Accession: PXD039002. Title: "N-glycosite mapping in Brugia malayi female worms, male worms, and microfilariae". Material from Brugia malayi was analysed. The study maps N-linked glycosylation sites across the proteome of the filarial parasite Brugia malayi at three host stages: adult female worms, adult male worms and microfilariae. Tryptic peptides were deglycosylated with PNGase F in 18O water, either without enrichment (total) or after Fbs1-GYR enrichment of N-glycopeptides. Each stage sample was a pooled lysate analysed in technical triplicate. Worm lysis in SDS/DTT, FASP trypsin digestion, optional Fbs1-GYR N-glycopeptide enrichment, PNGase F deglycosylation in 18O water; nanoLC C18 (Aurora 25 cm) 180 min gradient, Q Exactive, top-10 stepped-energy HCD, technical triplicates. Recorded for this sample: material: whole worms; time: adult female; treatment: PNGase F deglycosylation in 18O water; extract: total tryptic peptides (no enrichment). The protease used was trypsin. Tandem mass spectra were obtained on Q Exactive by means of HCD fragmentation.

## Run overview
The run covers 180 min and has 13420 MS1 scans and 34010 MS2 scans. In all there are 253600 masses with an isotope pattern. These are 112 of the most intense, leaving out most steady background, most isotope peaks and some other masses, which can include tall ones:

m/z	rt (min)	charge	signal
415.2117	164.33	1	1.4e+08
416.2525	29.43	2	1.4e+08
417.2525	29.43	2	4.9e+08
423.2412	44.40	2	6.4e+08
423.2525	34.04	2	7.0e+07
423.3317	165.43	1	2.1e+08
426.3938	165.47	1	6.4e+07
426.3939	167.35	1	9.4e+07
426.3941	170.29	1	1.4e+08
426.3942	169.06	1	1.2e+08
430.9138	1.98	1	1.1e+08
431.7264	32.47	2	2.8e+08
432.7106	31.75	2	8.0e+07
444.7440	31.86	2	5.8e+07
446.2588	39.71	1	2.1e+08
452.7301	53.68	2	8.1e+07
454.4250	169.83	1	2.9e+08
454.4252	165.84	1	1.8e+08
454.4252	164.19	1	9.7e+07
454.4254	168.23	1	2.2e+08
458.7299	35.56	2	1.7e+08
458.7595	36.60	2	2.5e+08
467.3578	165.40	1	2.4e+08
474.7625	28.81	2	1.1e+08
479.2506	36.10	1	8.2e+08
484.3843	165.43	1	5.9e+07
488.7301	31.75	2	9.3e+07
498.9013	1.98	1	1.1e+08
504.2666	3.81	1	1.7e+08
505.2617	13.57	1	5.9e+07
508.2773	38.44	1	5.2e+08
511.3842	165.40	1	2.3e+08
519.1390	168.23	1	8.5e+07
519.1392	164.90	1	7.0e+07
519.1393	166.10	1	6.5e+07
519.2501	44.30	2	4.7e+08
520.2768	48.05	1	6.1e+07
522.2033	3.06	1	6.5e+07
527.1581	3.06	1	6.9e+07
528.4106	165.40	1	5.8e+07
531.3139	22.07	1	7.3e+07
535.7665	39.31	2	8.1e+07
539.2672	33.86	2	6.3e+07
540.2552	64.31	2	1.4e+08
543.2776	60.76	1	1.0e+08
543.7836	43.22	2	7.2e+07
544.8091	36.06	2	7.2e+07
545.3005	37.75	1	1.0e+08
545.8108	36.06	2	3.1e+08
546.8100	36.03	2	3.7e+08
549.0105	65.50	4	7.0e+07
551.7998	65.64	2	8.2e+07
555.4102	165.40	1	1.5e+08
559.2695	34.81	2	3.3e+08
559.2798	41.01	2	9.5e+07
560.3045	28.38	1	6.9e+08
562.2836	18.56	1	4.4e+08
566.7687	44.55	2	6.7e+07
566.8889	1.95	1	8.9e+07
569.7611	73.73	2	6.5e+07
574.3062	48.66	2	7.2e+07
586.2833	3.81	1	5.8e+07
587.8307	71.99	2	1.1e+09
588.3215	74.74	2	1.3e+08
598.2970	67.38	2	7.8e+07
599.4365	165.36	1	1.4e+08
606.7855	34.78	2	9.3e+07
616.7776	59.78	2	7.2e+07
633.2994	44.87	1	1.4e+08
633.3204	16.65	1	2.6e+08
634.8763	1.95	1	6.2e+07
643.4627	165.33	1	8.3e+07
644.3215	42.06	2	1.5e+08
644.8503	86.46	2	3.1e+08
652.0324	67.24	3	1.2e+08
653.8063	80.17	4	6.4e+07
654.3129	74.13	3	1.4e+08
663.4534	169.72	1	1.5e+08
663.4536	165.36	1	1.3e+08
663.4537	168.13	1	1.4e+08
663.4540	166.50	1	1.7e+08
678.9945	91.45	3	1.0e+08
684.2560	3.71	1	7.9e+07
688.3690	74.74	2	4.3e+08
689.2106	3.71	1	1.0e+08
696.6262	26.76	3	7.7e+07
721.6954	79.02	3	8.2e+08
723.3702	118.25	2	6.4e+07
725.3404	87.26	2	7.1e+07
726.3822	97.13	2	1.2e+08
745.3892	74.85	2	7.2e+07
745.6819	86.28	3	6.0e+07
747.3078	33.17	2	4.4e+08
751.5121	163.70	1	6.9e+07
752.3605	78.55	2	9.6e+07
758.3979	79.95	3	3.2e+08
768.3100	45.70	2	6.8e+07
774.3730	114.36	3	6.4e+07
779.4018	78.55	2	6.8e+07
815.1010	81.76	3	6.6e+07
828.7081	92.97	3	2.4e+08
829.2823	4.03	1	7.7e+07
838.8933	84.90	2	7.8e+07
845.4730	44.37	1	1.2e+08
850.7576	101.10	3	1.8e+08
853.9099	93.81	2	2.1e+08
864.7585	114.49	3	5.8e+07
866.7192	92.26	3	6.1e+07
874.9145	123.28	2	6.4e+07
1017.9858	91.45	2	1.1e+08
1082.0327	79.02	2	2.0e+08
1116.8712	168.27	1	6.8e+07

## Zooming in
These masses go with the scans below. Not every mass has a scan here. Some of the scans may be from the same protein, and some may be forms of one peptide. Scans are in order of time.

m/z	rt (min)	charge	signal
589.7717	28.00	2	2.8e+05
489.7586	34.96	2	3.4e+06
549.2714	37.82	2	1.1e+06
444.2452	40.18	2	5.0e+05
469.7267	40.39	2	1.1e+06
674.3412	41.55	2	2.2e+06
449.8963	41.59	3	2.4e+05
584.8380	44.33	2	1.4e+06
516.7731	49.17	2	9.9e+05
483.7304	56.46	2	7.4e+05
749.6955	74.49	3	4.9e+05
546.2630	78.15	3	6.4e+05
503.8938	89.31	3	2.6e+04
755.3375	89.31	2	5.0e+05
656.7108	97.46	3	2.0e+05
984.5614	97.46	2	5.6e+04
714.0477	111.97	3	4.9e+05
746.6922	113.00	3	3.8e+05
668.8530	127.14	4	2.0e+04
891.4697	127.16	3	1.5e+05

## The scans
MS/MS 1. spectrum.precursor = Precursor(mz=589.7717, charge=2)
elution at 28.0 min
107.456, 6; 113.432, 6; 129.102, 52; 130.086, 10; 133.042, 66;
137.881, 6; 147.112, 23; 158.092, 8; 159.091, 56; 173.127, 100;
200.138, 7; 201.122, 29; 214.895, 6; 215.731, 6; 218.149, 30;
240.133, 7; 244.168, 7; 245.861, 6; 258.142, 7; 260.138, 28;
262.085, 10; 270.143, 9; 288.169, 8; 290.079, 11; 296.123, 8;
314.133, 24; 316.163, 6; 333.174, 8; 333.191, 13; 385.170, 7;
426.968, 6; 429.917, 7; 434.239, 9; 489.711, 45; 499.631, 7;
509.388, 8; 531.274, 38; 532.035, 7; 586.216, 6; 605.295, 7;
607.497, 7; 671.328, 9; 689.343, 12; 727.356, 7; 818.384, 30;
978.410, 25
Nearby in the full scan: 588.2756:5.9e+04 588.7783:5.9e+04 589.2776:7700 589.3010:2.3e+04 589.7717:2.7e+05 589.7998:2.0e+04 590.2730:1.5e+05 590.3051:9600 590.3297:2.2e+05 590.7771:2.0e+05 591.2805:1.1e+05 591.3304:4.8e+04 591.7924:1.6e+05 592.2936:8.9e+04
Marked peaks:
147.112  y1+
218.149  y2+
333.174  y3+
531.274  y5+
689.343  y7+
818.384  y8+
978.410  y9+
489.711  y9++
201.122  b2+
129.102  y1-H2O+
130.086  y1-NH3+
200.138  y2-H2O+
671.328  y7-H2O+
173.127  a2+
262.085  int. C[Carbamidomethyl]E-CO
290.079  int. C[Carbamidomethyl]E
296.123  int. PTD-H2O
314.133  int. PTD
385.170  int. EGTP
133.042  imm C(cam)
Call: SLC[Carbamidomethyl]EGTPTDAK [firm, 99%]
Protein: BMA-DNJ-16 (Bma-dnj-16, A0A0I9NB96)

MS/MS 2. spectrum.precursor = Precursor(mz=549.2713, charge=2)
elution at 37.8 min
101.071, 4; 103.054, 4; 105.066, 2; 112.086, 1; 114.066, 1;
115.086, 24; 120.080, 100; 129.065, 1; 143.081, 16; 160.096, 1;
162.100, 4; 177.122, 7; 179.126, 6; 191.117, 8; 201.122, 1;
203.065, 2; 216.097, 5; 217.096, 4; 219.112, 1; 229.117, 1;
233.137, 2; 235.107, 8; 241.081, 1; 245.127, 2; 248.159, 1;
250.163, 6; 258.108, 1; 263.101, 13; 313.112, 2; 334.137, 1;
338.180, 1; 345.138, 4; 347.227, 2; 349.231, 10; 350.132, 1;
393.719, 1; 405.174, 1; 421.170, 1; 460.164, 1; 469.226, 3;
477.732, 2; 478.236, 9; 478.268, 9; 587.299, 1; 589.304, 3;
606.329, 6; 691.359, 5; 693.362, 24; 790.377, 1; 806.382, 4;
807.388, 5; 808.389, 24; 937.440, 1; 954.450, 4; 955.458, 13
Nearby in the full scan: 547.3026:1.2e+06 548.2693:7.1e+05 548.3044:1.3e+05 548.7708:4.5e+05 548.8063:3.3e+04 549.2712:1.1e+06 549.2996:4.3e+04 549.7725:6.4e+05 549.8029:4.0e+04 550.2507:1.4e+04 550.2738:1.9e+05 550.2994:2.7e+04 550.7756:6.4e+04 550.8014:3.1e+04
Marked peaks: -
Call: unassigned

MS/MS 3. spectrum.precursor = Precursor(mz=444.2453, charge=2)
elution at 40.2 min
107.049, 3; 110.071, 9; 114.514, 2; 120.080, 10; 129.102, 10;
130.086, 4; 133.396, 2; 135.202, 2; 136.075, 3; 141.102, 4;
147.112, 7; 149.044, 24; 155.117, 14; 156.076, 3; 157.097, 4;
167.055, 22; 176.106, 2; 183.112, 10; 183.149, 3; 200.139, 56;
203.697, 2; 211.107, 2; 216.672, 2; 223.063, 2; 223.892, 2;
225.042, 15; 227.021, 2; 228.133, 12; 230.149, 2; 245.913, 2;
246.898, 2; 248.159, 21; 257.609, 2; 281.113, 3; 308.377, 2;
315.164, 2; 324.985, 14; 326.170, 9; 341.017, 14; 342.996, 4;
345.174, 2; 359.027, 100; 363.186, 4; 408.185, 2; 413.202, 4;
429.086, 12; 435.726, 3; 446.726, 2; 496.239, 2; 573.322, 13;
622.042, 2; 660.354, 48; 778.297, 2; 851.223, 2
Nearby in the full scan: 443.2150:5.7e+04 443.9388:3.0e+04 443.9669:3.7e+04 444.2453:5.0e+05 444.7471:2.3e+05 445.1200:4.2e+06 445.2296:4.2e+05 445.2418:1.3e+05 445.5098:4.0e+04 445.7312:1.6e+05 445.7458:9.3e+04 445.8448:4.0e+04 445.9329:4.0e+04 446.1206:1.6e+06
Marked peaks:
147.112  y1+
248.159  y2+
363.186  y3+
573.322  y5+
660.354  y6+
228.133  b2+
315.164  b3+
129.102  y1-H2O+
130.086  y1-NH3+
230.149  y2-H2O+
345.174  y3-H2O+
211.107  b2-NH3+
200.139  a2+
435.726  precursor-NH3++
326.170  int. PLD
413.202  int. SPLD
Call: NISPLDTK [fair, 80%]
Protein: Calponin-homology (CH) domain-containing protein (Bma-fln-1.2, A0A4E9FMM4), if the peptide is right

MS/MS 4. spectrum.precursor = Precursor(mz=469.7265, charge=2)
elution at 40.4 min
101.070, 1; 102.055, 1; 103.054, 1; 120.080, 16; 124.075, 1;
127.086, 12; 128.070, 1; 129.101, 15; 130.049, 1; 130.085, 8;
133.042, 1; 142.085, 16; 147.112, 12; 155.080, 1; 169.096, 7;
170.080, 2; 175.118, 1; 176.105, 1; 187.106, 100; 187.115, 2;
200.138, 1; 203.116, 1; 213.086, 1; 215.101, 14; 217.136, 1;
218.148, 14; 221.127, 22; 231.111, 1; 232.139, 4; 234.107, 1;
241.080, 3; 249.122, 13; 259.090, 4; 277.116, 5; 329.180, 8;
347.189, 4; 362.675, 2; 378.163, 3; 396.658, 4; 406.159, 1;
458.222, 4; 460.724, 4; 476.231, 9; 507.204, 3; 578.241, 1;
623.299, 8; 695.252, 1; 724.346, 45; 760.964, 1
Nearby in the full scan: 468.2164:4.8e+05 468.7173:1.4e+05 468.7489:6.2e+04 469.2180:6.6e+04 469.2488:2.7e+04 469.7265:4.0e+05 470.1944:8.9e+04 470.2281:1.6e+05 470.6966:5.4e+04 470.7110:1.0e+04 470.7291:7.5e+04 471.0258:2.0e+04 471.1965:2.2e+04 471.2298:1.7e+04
Marked peaks:
147.112  y1+
218.148  y2+
347.189  y3+
476.231  y4+
623.299  y5+
724.346  y6+
362.675  y6++
215.101  b2+
129.101  y1-H2O+
130.085  y1-NH3+
200.138  y2-H2O+
329.180  y3-H2O+
458.222  y4-H2O+
187.106  a2+
221.127  int. TF-CO
231.111  int. TF-H2O
241.080  int. EE-H2O
249.122  int. TF
259.090  int. EE
277.116  int. FE
378.163  int. TFE
406.159  int. FEE
507.204  int. TFEE
102.055  imm E
120.080  imm F
Call: DVTFEEAK [firm, 99%]
Protein: Ras-related protein Rab-14 (bma-rab-14, A0A0H5S331)

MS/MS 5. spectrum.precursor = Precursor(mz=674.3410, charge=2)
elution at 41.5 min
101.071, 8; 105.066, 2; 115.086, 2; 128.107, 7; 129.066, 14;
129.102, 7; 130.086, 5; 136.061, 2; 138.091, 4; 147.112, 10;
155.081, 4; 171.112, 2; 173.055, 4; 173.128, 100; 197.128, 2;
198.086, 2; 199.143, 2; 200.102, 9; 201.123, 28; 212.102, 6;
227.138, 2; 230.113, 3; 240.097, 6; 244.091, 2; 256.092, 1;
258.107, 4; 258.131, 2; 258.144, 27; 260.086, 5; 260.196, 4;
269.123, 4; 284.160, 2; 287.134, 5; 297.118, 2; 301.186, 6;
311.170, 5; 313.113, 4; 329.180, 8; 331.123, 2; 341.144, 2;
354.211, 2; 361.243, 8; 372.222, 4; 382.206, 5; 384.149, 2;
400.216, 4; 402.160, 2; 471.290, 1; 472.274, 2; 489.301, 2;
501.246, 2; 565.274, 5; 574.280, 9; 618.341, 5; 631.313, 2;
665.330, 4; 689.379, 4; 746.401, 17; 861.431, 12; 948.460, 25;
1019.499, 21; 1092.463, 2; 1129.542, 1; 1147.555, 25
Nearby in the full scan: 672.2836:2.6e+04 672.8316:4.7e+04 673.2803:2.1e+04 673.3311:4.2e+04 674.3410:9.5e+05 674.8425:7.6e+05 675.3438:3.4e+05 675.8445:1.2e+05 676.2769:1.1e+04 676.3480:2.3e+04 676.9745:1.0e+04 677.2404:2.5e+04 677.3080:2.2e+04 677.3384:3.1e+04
Marked peaks:
147.112  y1+
260.196  y2+
361.243  y3+
489.301  y4+
618.341  y5+
689.379  y6+
746.401  y7+
861.431  y8+
948.460  y9+
1019.499  y10+
1147.555  y12+
574.280  y12++
201.123  b2+
258.144  b3+
329.180  b4+
400.216  b5+
129.102  y1-H2O+
130.086  y1-NH3+
471.290  y4-H2O+
472.274  y4-NH3+
501.246  y10-H2O++
1129.542  y12-H2O+
565.274  y12-H2O++
311.170  b4-H2O+
382.206  b5-H2O+
173.128  a2+
301.186  a4+
372.222  a5+
665.330  precursor-H2O++
129.066  int. GA
171.112  int. IG
173.055  int. DG
200.102  int. GAA
212.102  int. QT-H2O
230.113  int. QT
240.097  int. EQ-H2O
244.091  int. DGA
258.107  int. EQ
260.086  int. SDG
287.134  int. GAAS
331.123  int. ASDG
101.071  imm Q
Call: SIGAASDGAEQTLK [firm, 99%]
Protein: Proteasome subunit alpha type (bma-pas-5, A0A0K0IYH9)

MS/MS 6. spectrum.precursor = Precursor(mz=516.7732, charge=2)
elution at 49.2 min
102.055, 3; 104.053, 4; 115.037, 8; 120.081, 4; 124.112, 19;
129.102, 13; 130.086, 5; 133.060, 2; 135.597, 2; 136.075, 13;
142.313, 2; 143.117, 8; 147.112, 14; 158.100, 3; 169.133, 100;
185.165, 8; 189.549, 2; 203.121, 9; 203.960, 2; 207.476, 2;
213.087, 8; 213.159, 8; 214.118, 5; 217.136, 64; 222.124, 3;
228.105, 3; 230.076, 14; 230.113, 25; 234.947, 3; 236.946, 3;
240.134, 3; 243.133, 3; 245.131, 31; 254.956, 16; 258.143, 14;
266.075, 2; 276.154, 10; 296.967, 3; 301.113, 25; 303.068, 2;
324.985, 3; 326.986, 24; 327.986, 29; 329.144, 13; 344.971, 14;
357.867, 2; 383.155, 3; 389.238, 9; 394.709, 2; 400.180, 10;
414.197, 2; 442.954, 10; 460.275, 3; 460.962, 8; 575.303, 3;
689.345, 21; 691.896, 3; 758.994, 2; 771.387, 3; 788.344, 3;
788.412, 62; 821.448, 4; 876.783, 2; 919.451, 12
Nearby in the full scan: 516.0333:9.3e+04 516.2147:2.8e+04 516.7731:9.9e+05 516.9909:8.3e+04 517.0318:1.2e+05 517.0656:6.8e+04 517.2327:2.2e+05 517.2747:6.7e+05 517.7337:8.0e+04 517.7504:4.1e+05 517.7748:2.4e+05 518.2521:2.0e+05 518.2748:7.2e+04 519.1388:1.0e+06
Marked peaks:
147.112  y1+
276.154  y2+
389.238  y3+
460.275  y4+
575.303  y5+
689.345  y6+
788.412  y7+
394.709  y7++
919.451  y8+
245.131  b2+
129.102  y1-H2O+
130.086  y1-NH3+
258.143  y2-H2O+
771.387  y7-NH3+
217.136  a2+
301.113  int. NDA
329.144  int. VND
400.180  int. VNDA
414.197  int. NDAI
102.055  imm E
104.053  imm M
Call: LMVNDAIEK [firm, 99%]
Protein: Proteasome subunit alpha type (bma-pas-5, A0A0K0IYH9)

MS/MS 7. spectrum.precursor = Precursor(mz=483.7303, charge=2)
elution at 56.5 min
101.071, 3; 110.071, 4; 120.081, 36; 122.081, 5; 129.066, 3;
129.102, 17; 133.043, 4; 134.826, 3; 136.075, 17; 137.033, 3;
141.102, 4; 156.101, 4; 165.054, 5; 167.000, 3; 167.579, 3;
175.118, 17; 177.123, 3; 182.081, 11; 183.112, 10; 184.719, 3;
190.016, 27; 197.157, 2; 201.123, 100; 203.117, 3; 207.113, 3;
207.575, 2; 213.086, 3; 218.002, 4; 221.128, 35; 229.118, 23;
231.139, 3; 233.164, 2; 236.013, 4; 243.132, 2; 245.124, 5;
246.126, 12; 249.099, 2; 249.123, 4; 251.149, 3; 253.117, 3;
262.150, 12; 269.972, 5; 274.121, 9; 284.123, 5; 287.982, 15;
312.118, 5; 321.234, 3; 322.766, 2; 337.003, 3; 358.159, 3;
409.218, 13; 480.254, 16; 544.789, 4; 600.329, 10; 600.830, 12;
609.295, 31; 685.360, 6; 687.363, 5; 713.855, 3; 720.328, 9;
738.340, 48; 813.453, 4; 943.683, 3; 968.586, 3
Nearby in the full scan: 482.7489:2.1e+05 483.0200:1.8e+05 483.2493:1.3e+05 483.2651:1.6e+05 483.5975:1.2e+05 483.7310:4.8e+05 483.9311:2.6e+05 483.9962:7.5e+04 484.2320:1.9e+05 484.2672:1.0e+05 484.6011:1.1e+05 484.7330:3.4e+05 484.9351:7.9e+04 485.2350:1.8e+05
Marked peaks:
175.118  y1+
262.150  y2+
409.218  y3+
480.254  y4+
609.295  y5+
738.340  y6+
229.118  b2+
358.159  b3+
245.124  y2-NH3+
720.328  y6-H2O+
201.123  a2+
243.132  int. LE
120.081  imm F
Call: DLEEAFSR [firm, 99%]
Protein: Bm8919 (Bm1_14275, A0A0K0JXH0)

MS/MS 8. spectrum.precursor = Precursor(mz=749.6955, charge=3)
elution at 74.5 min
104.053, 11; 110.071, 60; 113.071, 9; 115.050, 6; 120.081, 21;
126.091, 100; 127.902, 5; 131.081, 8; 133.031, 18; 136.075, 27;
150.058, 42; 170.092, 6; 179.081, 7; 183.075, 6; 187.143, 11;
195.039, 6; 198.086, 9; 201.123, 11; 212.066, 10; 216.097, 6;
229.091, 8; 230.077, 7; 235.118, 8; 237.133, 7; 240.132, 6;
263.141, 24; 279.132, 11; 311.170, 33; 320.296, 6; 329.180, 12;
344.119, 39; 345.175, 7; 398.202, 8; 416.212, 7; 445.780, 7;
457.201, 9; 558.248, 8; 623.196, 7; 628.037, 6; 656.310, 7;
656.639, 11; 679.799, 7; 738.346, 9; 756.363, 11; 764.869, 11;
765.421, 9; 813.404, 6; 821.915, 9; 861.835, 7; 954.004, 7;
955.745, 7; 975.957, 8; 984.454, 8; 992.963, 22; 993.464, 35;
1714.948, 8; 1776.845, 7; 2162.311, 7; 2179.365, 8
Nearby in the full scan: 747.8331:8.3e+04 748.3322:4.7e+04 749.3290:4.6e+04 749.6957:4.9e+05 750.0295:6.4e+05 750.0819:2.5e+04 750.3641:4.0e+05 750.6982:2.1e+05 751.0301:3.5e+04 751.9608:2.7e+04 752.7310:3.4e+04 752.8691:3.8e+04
Marked peaks: -
Call: no peptide assigned

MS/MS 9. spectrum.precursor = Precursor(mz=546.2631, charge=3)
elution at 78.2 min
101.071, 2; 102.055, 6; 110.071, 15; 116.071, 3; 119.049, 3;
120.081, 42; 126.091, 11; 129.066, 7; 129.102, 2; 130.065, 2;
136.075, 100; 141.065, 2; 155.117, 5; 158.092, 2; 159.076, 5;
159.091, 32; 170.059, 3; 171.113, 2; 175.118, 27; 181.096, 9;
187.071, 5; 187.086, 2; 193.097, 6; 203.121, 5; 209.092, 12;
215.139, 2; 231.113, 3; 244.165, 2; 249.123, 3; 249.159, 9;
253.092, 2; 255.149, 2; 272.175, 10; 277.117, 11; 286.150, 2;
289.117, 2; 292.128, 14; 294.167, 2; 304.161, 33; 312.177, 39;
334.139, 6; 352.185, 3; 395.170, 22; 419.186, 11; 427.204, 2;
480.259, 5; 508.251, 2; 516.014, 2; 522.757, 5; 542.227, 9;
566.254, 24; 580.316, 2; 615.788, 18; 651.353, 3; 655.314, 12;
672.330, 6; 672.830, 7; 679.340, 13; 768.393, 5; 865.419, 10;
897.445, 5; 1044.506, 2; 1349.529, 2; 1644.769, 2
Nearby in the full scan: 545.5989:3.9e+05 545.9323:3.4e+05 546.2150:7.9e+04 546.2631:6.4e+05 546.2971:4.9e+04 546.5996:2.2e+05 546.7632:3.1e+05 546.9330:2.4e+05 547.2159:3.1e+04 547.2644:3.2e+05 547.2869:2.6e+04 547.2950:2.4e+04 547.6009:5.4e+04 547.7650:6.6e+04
Marked peaks: -
Call: no reliable match

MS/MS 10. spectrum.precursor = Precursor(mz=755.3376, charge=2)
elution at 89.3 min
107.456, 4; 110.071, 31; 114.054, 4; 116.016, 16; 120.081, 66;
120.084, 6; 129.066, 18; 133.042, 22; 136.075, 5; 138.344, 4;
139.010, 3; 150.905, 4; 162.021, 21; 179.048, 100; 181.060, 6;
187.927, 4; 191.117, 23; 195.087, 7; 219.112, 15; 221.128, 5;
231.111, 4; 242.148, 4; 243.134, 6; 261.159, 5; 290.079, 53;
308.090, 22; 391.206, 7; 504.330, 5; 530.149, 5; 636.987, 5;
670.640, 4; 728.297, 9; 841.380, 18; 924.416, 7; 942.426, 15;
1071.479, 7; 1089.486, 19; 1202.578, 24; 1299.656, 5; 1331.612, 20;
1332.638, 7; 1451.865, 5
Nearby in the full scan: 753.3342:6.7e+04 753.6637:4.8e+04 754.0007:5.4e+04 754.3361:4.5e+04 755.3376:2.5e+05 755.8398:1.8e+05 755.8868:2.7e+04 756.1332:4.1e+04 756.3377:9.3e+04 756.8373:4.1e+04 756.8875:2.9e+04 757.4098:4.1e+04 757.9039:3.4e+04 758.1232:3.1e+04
Marked peaks:
179.048  y1+
308.090  y2+
219.112  b2+
728.297  b7+
841.380  b8+
942.426  b9+
1089.486  b10+
1202.578  b11+
1331.612  b12+
290.079  y2-H2O+
924.416  b9-H2O+
1071.479  b10-H2O+
191.117  a2+
195.087  int. HG
243.134  int. LE
261.159  int. FL
110.071  imm H
120.081  imm F
133.042  imm C(cam)
Call: AFADEHGLTFLEC[Carbamidomethyl] [firm, 99%]
Protein: Ras-related protein Rab-14 (bma-rab-14, A0A0H5S331)

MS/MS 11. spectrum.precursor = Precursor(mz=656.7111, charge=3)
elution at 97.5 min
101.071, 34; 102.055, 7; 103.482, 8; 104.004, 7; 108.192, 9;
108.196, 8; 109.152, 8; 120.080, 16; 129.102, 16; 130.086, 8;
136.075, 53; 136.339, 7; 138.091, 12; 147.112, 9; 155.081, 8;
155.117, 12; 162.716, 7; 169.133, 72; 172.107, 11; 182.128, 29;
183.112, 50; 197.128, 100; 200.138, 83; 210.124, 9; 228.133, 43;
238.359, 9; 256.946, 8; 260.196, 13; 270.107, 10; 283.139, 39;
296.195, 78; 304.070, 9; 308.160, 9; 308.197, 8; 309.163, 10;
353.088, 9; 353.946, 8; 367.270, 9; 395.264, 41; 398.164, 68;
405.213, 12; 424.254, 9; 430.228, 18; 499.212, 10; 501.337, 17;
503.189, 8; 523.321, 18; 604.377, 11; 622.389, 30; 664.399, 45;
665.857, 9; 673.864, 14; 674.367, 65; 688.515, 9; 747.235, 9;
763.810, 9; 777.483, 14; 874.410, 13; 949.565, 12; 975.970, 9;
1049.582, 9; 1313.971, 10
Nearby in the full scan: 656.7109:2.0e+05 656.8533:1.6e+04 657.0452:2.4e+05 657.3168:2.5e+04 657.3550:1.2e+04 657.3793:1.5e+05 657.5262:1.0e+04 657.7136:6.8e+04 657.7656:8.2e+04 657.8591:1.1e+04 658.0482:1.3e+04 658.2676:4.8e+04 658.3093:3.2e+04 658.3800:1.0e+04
Marked peaks:
147.112  y1+
260.196  y2+
501.337  y4+
664.399  y5+
777.483  y6+
949.565  y8+
673.864  y12++
228.133  b2+
424.254  b4+
523.321  b5+
622.389  b6+
129.102  y1-H2O+
130.086  y1-NH3+
210.124  b2-H2O+
308.160  b3-NH3+
604.377  b6-H2O+
101.071  a1+
200.138  a2+
283.139  int. PGQ
296.195  int. VPV
395.264  int. VPVV
398.164  int. PGQD
405.213  int. YLQ
499.212  int. PGQDT
136.075  imm Y
Call: QVPVVVPGQDTALYLQLK [firm, 99%]
Protein: Calponin-homology (CH) domain-containing protein (Bma-fln-1.2, A0A4E9FMM4)

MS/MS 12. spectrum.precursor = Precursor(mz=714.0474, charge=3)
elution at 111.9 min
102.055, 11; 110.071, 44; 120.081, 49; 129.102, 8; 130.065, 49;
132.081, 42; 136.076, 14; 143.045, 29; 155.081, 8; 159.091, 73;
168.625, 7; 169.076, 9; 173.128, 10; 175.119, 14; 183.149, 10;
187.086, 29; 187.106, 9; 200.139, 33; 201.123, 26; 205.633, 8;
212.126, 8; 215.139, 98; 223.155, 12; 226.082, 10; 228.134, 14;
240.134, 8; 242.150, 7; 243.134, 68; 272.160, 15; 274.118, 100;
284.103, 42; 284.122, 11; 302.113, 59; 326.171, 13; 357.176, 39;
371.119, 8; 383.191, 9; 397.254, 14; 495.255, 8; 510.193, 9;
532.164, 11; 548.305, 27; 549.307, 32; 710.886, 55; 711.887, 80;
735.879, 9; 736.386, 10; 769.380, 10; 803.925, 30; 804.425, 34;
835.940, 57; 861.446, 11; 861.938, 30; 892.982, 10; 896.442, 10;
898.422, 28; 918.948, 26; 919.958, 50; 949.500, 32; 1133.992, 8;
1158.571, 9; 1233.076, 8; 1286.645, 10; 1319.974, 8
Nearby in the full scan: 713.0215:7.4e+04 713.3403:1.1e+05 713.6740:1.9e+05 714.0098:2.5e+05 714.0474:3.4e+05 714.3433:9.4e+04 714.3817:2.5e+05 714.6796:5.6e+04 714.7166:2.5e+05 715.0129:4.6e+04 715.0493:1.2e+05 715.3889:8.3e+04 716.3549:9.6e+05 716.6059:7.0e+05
Marked peaks:
397.254  y3+
769.380  y6+
898.422  y7+
1158.571  y9+
735.879  y12++
835.940  y14++
949.500  y16++
243.134  b2+
357.176  b3+
129.102  y1-H2O+
215.139  a2+
272.160  int. SLA
510.193  int. NEEH
102.055  imm E
110.071  imm H
120.081  imm F
736.386  y12++ M+1
Call: LENISLALQFLENEEHIK [firm, 99%]
Protein: Calponin-homology (CH) domain-containing protein (Bma-fln-1.2, A0A4E9FMM4)

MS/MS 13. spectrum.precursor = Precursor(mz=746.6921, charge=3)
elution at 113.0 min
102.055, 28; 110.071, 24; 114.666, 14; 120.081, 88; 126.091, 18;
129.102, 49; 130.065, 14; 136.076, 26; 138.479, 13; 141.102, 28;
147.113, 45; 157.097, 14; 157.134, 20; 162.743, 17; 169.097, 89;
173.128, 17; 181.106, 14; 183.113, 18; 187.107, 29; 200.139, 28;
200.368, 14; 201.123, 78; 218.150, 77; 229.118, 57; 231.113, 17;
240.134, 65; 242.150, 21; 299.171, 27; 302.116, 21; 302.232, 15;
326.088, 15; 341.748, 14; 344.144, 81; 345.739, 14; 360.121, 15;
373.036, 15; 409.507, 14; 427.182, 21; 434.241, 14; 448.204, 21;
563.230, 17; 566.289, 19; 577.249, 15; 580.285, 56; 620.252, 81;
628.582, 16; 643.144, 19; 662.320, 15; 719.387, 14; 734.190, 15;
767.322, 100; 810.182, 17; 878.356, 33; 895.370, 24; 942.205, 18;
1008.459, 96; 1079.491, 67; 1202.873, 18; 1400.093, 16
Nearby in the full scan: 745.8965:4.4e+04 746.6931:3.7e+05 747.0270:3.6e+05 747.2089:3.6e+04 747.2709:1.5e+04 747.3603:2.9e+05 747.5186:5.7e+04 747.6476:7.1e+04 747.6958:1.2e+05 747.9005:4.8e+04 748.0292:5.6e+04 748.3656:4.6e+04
Marked peaks:
147.113  y1+
218.150  y2+
448.204  y4+
563.230  y5+
620.252  y6+
767.322  y7+
895.370  y8+
1008.459  y9+
1079.491  y10+
229.118  b2+
344.144  b3+
129.102  y1-H2O+
200.139  y2-H2O+
302.116  y6-NH3++
878.356  y8-NH3+
201.123  a2+
169.097  int. SV-H2O
187.107  int. SV
242.150  int. LQ
299.171  int. ANL
102.055  imm E
120.081  imm F
Call: VEDVTMSVANLALQFGDDDAK [firm, 99%]
Protein: Proteasome subunit alpha type (bma-pas-5, A0A0K0IYH9)

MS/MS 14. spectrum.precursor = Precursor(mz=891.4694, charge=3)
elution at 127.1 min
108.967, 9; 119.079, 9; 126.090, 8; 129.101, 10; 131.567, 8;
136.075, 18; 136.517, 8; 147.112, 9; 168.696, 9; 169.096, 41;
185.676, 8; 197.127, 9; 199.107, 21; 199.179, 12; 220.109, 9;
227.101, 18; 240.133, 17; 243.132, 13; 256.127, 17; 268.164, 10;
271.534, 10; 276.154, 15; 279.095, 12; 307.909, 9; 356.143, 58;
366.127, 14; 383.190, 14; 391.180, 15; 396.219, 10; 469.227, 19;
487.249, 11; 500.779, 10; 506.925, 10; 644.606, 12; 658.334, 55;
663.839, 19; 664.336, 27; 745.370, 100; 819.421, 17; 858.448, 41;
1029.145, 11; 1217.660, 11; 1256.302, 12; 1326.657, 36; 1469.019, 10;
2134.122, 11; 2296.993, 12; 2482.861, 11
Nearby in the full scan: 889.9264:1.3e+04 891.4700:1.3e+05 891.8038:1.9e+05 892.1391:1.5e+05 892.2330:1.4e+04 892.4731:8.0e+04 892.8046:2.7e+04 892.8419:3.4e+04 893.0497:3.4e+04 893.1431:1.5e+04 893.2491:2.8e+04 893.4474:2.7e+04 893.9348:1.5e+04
Marked peaks:
147.112  y1+
276.154  y2+
391.180  y3+
658.334  y6+
745.370  y7+
858.448  y8+
1326.657  y12+
663.839  y12++
819.421  b8+
1217.660  b12+
129.101  y1-H2O+
256.127  int. SPA
268.164  int. PAV
356.143  int. EPE
366.127  int. SDY
383.190  int. PAVD
469.227  int. IEPE
136.075  imm Y
664.336  y12++ M+1
Call: LASDYLGVTALIEPEELISPAVDEK [good, 90%]
Protein: Calponin-homology (CH) domain-containing protein (Bma-fln-1.2, A0A4E9FMM4)

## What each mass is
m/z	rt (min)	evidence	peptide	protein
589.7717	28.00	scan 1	SLC[Carbamidomethyl]EGTPTDAK	Bma-dnj-16
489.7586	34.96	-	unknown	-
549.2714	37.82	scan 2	unknown	-
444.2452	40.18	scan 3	NISPLDTK (uncertain)	Bma-fln-1.2, if the peptide is right
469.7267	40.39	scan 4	DVTFEEAK	bma-rab-14
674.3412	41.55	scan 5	SIGAASDGAEQTLK	bma-pas-5
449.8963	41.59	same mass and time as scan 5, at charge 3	SIGAASDGAEQTLK	bma-pas-5
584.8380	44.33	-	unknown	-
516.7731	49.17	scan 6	LMVNDAIEK	bma-pas-5
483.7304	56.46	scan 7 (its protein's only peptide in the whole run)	DLEEAFSR	Bm8919 (A0A0K0JXH0) (rests on one peptide)
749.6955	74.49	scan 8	unknown	-
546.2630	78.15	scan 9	unknown	-
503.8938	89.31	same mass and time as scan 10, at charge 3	AFADEHGLTFLEC[Carbamidomethyl]	bma-rab-14
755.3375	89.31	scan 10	AFADEHGLTFLEC[Carbamidomethyl]	bma-rab-14
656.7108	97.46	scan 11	QVPVVVPGQDTALYLQLK	Bma-fln-1.2
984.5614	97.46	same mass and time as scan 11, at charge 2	QVPVVVPGQDTALYLQLK	Bma-fln-1.2
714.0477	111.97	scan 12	LENISLALQFLENEEHIK	Bma-fln-1.2
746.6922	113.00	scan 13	VEDVTMSVANLALQFGDDDAK	bma-pas-5
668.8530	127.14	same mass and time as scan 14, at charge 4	LASDYLGVTALIEPEELISPAVDEK	Bma-fln-1.2
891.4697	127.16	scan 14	LASDYLGVTALIEPEELISPAVDEK	Bma-fln-1.2

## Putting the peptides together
- Scans 4 and 10: 2 peptides of Ras-related protein Rab-14 (bma-rab-14, A0A0H5S331). These scans cover residues 134-154 of its 213 residues.
- Scans 5, 6 and 13: 3 peptides of Proteasome subunit alpha type (bma-pas-5, A0A0K0IYH9). These scans cover residues 58-66, 109-129 and 168-181 of its 248 residues.
- Scans 11, 12 and 14: 3 peptides of Calponin-homology (CH) domain-containing protein (Bma-fln-1.2, A0A4E9FMM4). These scans cover residues 96-113, 226-250 and 1227-1244 of its 1724 residues. Scan 3 may belong here too.